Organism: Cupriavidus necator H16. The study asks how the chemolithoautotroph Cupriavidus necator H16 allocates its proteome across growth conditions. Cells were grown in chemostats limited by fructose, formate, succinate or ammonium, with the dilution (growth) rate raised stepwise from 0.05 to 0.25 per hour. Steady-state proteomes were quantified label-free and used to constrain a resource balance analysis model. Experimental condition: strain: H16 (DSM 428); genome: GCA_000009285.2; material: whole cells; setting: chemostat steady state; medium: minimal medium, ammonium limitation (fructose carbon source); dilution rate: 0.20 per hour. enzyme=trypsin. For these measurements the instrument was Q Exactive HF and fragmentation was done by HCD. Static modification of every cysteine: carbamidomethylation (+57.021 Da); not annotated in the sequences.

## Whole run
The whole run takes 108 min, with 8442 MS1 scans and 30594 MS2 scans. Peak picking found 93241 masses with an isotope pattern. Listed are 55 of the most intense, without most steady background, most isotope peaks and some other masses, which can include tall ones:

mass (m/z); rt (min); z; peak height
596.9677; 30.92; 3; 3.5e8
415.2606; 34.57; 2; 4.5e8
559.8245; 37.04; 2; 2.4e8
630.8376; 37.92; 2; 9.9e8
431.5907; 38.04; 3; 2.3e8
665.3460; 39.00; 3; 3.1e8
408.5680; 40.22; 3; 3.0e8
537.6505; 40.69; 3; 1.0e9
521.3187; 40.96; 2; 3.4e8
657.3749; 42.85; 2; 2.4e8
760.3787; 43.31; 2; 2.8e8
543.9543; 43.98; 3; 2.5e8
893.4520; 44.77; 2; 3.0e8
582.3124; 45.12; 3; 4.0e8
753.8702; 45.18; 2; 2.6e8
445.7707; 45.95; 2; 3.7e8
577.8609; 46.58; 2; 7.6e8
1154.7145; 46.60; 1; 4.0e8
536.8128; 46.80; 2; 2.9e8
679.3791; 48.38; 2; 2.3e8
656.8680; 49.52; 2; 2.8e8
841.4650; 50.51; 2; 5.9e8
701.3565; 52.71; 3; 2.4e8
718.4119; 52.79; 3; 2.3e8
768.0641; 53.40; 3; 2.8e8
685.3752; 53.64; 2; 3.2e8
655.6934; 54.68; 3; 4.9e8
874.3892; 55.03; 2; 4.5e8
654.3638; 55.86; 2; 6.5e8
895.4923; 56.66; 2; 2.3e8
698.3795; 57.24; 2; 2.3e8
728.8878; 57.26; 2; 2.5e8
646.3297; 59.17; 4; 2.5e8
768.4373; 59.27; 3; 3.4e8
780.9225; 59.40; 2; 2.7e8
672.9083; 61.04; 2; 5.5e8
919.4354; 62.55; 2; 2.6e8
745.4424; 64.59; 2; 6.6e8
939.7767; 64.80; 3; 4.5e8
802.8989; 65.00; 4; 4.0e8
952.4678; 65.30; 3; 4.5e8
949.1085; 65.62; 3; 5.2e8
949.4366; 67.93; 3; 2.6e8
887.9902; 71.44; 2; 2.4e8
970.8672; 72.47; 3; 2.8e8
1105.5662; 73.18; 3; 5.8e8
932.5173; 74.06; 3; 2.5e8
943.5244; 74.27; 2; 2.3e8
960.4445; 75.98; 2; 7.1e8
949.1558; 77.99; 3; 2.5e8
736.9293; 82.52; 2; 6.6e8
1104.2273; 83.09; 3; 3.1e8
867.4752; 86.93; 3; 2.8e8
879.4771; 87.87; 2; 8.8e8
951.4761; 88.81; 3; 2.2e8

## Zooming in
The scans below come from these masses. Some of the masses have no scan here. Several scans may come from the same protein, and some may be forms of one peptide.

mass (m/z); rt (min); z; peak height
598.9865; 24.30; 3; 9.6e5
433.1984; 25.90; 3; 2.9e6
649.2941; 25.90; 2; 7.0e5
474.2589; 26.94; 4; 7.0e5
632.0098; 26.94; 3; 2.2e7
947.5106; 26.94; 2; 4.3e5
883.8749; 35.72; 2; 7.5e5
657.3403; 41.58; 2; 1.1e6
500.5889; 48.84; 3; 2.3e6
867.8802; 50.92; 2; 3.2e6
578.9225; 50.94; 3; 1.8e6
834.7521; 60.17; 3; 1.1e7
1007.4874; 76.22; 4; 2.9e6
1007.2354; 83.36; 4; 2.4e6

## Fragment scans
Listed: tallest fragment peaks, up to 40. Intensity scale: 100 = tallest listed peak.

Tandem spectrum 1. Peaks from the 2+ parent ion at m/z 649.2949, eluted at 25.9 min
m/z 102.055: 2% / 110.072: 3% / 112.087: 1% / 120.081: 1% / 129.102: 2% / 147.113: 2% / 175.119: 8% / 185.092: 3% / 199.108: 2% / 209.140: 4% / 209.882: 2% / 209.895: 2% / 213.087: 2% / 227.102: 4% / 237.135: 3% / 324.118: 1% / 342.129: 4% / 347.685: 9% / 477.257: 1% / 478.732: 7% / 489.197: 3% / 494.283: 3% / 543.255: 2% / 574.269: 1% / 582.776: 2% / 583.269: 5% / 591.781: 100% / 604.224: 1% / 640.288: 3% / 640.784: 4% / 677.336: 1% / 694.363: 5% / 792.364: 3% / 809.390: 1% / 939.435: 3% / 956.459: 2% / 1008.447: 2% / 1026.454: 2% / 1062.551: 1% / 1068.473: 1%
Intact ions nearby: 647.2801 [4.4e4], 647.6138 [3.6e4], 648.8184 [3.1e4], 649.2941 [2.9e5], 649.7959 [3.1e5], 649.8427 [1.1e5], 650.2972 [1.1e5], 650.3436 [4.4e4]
Peaks accounted for: 175.119: y1+, 494.283: y3+, 694.363: y5+, 347.685: y5++, 809.390: y6+, 956.459: y7+, 478.732: y7++, 543.255: y8++, 591.781: y9++, 213.087: b2+, 342.129: b3+, 489.197: b4+, 604.224: b5+, 477.257: y3-NH3+, 677.336: y5-NH3+, 792.364: y6-NH3+, 939.435: y7-NH3+, 1068.473: y8-NH3+, 582.776: y9-H2O++, 583.269: y9-NH3++, 324.118: b3-H2O+, 185.092: a2+, 640.288: p-H2O++, 640.784: p-NH3++, 199.108: int(PE-CO), 227.102: int(PE), 102.055: immonium E, 112.087: immonium R-NH3, 120.081: immonium F
Match: DPEFDAEYRR, probability 0.99

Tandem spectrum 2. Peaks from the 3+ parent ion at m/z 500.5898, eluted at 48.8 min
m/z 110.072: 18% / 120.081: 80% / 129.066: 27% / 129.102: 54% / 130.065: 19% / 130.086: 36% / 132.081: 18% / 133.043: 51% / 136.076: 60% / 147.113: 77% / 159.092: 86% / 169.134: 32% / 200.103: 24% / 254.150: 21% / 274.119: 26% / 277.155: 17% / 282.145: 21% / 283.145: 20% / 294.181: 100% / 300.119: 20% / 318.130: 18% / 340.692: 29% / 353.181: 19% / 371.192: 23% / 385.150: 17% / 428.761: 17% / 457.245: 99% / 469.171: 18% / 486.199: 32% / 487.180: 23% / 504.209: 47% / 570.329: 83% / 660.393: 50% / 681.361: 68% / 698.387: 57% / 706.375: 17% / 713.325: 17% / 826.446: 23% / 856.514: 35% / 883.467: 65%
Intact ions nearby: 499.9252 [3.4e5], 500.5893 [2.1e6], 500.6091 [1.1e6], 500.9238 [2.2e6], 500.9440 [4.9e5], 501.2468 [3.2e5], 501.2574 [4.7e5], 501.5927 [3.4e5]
Peaks accounted for: 147.113: y1+, 294.181: y2+, 457.245: y3+, 570.329: y4+, 698.387: y5+, 826.446: y7+, 883.467: y8+, 274.119: b2+, 504.209: b4+, 129.102: y1-H2O+, 130.086: y1-NH3+, 277.155: y2-NH3+, 681.361: y5-NH3+, 385.150: b3-H2O+, 486.199: b4-H2O+, 713.325: b7-H2O+, 129.066: int(GA), 200.103: int(AQ), 300.119: int(SET-H2O), 318.130: int(SET), 120.081: immonium F, 136.076: immonium Y, 159.092: immonium W
Match: WSETLGGAQIYFK, probability 0.99

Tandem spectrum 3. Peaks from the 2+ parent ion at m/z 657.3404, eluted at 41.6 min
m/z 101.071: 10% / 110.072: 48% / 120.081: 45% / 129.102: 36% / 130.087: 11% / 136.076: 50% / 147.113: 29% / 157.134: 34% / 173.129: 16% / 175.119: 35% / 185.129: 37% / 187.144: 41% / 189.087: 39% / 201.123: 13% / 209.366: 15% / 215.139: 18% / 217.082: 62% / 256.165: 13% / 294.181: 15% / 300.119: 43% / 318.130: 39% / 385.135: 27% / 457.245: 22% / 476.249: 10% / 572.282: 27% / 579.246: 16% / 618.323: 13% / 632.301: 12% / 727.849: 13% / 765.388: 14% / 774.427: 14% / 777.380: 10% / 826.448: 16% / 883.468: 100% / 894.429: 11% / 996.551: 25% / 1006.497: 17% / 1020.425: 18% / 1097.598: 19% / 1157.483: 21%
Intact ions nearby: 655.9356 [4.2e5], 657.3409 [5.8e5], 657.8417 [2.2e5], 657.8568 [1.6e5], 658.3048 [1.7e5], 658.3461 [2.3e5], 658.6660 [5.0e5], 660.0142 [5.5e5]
Relative to scan 2, the neutral mass is about 186.08 Da lighter. The peaks in common include scan 2's y1+, y2+, y3+, y7+ and y8+. Moved by the same mass: scan 2's b4+ to 318.130 (b3+ here).
Peaks accounted for: 147.113: y1+, 294.181: y2+, 457.245: y3+, 826.448: y7+, 883.468: y8+, 996.551: y9+, 1097.598: y10+, 217.082: b2+, 318.130: b3+, 129.102: y1-H2O+, 130.087: y1-NH3+, 300.119: b3-H2O+, 189.087: a2+, 187.144: int(TL-CO), 215.139: int(TL), 476.249: int(AQIY), 101.071: immonium Q, 120.081: immonium F, 136.076: immonium Y
Match: SETLGGAQIYFK, probability 0.99

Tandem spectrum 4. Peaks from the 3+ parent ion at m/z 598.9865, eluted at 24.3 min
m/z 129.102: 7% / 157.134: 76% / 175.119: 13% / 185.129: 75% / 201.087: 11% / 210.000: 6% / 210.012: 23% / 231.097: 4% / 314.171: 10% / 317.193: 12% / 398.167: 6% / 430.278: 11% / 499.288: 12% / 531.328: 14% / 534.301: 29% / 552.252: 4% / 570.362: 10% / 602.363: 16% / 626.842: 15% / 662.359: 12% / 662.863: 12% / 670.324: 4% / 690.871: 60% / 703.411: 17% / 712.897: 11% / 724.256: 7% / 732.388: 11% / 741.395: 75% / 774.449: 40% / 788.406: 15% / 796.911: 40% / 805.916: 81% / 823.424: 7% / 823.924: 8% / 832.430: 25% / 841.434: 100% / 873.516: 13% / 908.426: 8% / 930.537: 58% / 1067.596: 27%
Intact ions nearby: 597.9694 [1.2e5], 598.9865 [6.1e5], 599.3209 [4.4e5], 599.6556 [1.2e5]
Peaks accounted for: 175.119: y1+, 317.193: y3+, 430.278: y4+, 531.328: y5+, 602.363: y6+, 703.411: y7+, 774.449: y8+, 873.516: y9+, 930.537: y10+, 1067.596: y11+, 534.301: y11++, 626.842: y13++, 662.359: y14++, 690.871: y15++, 741.395: y16++, 805.916: y17++, 841.434: y18++, 185.129: b2+, 314.171: b3+, 732.388: y16-H2O++, 796.911: y17-H2O++, 832.430: y18-H2O++, 157.134: a2+, 201.087: int(AE), 231.097: int(ET), 662.863: y14++ iso1
Match: IAETGAGQHGVATATIAAR, probability 0.99

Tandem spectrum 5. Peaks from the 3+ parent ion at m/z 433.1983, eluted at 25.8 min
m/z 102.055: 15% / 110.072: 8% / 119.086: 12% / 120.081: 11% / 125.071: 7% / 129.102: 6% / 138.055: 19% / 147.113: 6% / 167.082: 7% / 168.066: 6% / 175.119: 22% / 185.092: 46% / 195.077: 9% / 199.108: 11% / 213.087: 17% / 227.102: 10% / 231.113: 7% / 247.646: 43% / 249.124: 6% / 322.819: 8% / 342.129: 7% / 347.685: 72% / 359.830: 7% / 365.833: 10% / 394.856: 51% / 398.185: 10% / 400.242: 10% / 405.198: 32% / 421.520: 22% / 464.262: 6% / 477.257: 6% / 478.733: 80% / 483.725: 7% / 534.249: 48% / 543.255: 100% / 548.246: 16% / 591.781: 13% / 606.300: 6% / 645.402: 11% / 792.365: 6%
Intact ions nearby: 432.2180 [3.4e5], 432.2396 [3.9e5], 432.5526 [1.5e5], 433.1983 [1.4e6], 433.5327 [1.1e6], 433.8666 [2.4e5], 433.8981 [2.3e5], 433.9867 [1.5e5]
The same neutral mass as scan 1, at another charge and at about the same time. Recurring here: that scan's b2+, b3+, y1+, y5++, y7++, y8++ and y9++.
Peaks accounted for: 175.119: y1+, 247.646: y3++, 347.685: y5++, 405.198: y6++, 478.733: y7++, 543.255: y8++, 591.781: y9++, 394.856: y9+++, 213.087: b2+, 342.129: b3+, 477.257: y3-NH3+, 606.300: y4-NH3+, 792.365: y6-NH3+, 534.249: y8-H2O++, 195.077: b2-H2O+, 185.092: a2+, 199.108: int(PE-CO), 227.102: int(PE), 102.055: immonium E, 120.081: immonium F
Match: DPEFDAEYRR, probability 0.99

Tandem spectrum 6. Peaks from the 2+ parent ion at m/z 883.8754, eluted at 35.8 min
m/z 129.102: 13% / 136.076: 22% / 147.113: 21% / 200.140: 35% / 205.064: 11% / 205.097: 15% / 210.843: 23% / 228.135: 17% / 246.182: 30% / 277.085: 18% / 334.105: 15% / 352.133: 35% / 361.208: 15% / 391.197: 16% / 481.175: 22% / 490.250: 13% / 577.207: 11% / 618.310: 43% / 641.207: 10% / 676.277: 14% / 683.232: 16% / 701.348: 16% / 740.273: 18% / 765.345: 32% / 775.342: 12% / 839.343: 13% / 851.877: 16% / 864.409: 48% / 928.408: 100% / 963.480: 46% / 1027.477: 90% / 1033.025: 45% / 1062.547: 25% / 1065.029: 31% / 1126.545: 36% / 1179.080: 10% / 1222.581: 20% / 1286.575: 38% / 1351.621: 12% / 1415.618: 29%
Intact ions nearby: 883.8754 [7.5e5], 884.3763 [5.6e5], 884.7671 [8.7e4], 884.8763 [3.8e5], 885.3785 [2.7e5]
Peaks accounted for: 147.113: y1+, 246.182: y2+, 361.208: y3+, 490.250: y4+, 618.310: y6+, 765.345: y7+, 928.408: y8+, 1027.477: y9+, 1126.545: y10+, 1286.575: y11+, 1415.618: y12+, 205.097: b2+, 352.133: b3+, 481.175: b4+, 641.207: b5+, 740.273: b6+, 839.343: b7+, 129.102: y1-H2O+, 701.348: y7-CH4SO+, 864.409: y8-CH4SO+, 963.480: y9-CH4SO+, 1062.547: y10-CH4SO+, 1222.581: y11-CH4SO+, 1351.621: y12-CH4SO+, 577.207: b5-CH4SO+, 676.277: b6-CH4SO+, 775.342: b7-CH4SO+, 851.877: p-CH4SO++, 205.064: int(GM(+15.99)), 277.085: int(M(+15.99)E), 334.105: int(GM(+15.99)E), 136.076: immonium Y
Match: FGM(+15.99)ECVVYM(+15.99)GAEDVK, probability 0.99

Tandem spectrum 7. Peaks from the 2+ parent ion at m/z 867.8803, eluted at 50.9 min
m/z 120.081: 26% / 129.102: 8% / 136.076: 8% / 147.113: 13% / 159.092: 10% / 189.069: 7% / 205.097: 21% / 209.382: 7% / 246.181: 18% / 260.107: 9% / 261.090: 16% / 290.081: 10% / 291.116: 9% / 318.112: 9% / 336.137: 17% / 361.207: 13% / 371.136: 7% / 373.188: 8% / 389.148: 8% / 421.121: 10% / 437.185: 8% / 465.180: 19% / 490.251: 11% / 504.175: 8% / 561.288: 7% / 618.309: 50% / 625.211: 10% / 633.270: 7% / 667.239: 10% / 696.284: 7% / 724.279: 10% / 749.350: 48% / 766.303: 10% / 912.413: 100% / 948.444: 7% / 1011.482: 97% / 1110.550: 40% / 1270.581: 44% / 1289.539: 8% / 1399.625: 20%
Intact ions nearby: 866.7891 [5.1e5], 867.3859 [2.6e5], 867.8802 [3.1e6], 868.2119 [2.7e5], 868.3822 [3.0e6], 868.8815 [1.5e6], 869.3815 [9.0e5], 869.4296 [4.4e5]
Relative to scan 6, the neutral mass is about 31.99 Da lighter. Recurring here: scan 6's b2+, y1+, y2+, y3+, y4+ and y6+.
Peaks accounted for: 147.113: y1+, 246.181: y2+, 361.207: y3+, 490.251: y4+, 561.288: y5+, 618.309: y6+, 749.350: y7+, 912.413: y8+, 1011.482: y9+, 1110.550: y10+, 1270.581: y11+, 1399.625: y12+, 205.097: b2+, 336.137: b3+, 465.180: b4+, 625.211: b5+, 724.279: b6+, 129.102: y1-H2O+, 437.185: a4+, 696.284: a6+, 189.069: int(GM), 260.107: int(CV), 261.090: int(ME), 290.081: int(EC), 318.112: int(GME), 371.136: int(ECV-H2O), 389.148: int(ECV), 421.121: int(MEC), 120.081: immonium F, 136.076: immonium Y
Match: FGMECVVYMGAEDVK, probability 0.99

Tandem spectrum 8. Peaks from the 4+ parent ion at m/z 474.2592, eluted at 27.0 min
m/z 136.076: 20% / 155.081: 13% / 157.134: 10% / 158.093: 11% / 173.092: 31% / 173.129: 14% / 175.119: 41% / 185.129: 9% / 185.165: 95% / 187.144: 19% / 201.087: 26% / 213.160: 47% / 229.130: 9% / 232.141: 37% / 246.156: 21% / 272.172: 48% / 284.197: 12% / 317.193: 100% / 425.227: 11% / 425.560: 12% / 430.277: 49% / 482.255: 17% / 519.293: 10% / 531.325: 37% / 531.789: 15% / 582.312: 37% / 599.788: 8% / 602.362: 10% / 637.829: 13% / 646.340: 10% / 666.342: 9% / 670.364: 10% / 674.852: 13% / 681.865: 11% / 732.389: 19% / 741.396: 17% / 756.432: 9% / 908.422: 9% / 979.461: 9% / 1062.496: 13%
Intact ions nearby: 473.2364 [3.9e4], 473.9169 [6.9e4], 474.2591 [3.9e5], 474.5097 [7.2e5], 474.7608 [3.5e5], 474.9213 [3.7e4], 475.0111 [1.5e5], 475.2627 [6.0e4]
Compared with scan 4, the neutral mass is about 99.07 Da heavier. Shared peaks include scan 4's y1+, y3+, y4+, y5+, y6+ and y16++. Moved by the same mass: scan 4's b2+ to 284.197 (b3+ here).
Peaks accounted for: 175.119: y1+, 246.156: y2+, 317.193: y3+, 430.277: y4+, 531.325: y5+, 602.362: y6+, 741.396: y16++, 213.160: b2+, 284.197: b3+, 158.093: y1-NH3+, 229.130: y2-NH3+, 756.432: y8-H2O+, 681.865: y15-H2O++, 732.389: y16-H2O++, 637.829: b14-H2O++, 185.165: a2+, 155.081: int(AT-H2O), 157.134: int(IA-CO), 173.092: int(AT), 185.129: int(IA), 201.087: int(AE)
Match: VIAETGAGQHGVATATIAAR, probability 0.90

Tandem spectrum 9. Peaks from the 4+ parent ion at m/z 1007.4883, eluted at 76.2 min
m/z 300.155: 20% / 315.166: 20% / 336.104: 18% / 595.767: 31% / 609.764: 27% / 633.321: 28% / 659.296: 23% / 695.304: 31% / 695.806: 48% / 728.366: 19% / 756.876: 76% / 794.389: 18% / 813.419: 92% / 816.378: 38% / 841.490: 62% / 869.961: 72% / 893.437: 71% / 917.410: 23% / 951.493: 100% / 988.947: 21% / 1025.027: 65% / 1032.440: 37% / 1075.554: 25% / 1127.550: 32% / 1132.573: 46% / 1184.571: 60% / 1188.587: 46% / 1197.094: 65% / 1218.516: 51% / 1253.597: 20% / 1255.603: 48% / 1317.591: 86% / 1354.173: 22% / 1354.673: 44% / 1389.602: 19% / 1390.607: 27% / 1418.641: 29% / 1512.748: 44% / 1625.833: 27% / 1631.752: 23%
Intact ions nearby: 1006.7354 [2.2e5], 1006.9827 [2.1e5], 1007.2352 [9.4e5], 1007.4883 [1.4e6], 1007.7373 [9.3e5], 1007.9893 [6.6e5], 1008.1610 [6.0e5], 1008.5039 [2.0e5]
Peaks accounted for: 633.321: y5+, 893.437: y7+, 1127.550: y9+, 1184.571: y10+, 1255.603: y11+, 1354.673: y12+, 728.366: y13++, 1512.748: y14+, 756.876: y14++, 1625.833: y15+, 813.419: y15++, 869.961: y16++, 951.493: y17++, 1025.027: y18++, 1075.554: y19++, 1132.573: y20++, 1197.094: y21++, 1354.173: y24++, 300.155: b3+, 917.410: b8+, 1032.440: b9+, 1218.516: b10+, 609.764: b10++, 1317.591: b11+, 659.296: b11++, 1418.641: b12+, 1631.752: b14+, 816.378: b14++, 1188.587: y21-NH3++, 1253.597: b11-CH4SO+, 315.166: int(VTN)
Match: DALNEAM(+15.99)RDWVTNVENTFYIIGTVAGPHPYPMMVR at M+3, probability 0.99

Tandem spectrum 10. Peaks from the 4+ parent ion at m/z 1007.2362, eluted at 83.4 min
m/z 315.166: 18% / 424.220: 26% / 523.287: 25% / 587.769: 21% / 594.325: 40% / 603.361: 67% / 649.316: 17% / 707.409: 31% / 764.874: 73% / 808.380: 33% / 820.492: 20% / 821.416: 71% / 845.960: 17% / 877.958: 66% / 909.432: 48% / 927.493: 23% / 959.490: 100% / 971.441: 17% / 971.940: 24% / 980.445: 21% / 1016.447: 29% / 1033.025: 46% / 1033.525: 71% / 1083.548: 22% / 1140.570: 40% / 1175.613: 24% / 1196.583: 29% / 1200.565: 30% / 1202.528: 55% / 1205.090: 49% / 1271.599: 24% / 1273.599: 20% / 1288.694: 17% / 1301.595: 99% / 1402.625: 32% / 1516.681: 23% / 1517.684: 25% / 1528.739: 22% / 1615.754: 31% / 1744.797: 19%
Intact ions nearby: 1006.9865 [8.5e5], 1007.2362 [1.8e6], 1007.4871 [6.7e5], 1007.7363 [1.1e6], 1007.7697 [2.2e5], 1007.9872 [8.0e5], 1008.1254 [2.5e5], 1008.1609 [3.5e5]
Peaks accounted for: 649.316: y5+, 909.432: y7+, 1200.565: y10+, 1271.599: y11+, 1528.739: y14+, 764.874: y14++, 821.416: y15++, 877.958: y16++, 959.490: y17++, 1033.025: y18++, 1083.548: y19++, 1140.570: y20++, 1205.090: y21++, 1016.447: b9+, 1202.528: b10+, 1301.595: b11+, 1516.681: b13+, 1615.754: b14+, 808.380: b14++, 1744.797: b15+, 980.445: b17++, 845.960: y16-CH4SO++, 927.493: y17-CH4SO++, 1196.583: y21-NH3++, 971.441: b17-H2O++, 971.940: b17-NH3++, 1273.599: a11+, 315.166: int(VTN), 424.220: int(FYI), 1033.525: y18++ iso1, 1517.684: b13+ iso1
Match: DALNEAMRDWVTNVENTFYIIGTVAGPHPYPMM(+15.99)VR at M+2, probability 0.50; else DALNEAMRDWVTNVENTFYIIGTVAGPHPYPM(+15.99)MVR at M+2, probability 0.50

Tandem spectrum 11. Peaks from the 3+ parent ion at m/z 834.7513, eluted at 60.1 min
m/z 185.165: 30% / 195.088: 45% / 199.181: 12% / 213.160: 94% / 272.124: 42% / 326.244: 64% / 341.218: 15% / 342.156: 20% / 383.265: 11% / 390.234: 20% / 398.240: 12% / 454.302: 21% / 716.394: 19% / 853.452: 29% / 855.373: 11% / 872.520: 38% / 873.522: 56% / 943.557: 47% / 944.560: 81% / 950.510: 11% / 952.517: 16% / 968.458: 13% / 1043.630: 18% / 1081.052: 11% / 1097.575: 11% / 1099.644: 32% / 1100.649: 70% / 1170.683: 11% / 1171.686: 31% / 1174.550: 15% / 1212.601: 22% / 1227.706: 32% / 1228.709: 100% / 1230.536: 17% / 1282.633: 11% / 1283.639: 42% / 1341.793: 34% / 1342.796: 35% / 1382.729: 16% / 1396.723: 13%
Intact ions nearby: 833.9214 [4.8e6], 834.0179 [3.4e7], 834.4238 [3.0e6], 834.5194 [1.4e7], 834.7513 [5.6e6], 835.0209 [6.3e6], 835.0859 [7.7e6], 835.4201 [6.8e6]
Peaks accounted for: 716.394: y6+, 853.452: y7+, 952.517: y8+, 1382.729: y12+, 1081.052: y20++, 195.088: b2+, 342.156: b3+
Match: GHFGPYGGTFVSETLVHALDELR, probability 0.90
Probably mixed in: DRDGFVLGEGAGVMMLEEYESAK/3 at m/z 835.05, with 855.373: y7+, 968.458: y8+, 1174.550: b12+, 1230.536: y10+

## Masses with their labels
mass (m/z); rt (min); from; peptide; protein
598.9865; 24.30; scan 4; IAETGAGQHGVATATIAAR; trpB
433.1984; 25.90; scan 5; DPEFDAEYRR; trpB
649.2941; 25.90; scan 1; DPEFDAEYRR; trpB
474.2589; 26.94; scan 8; VIAETGAGQHGVATATIAAR; trpB
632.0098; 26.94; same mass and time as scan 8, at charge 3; VIAETGAGQHGVATATIAAR; trpB
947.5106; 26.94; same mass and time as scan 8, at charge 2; VIAETGAGQHGVATATIAAR; trpB
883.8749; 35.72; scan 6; FGM(+15.99)ECVVYM(+15.99)GAEDVK; trpB
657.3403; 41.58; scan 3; SETLGGAQIYFK; trpB
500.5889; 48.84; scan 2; WSETLGGAQIYFK; trpB
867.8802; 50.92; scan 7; FGMECVVYMGAEDVK; trpB
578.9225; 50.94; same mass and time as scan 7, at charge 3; FGMECVVYMGAEDVK; trpB
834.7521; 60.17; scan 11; GHFGPYGGTFVSETLVHALDELR; trpB
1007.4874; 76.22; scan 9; DALNEAM(+15.99)RDWVTNVENTFYIIGTVAGPHPYPMMVR at M+3; trpB
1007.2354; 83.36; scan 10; DALNEAMRDWVTNVENTFYIIGTVAGPHPYPMM(+15.99)VR at M+2 (site uncertain); trpB

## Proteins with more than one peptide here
- Scans 1, 2, 3, 4, 5, 6, 7, 8, 9, 10 and 11: 8 peptides of Tryptophan synthase beta chain (trpB, Q0K8H5). These scans cover residues 9-31, 40-49, 67-79, 109-143 and 171-205 of its 397 residues.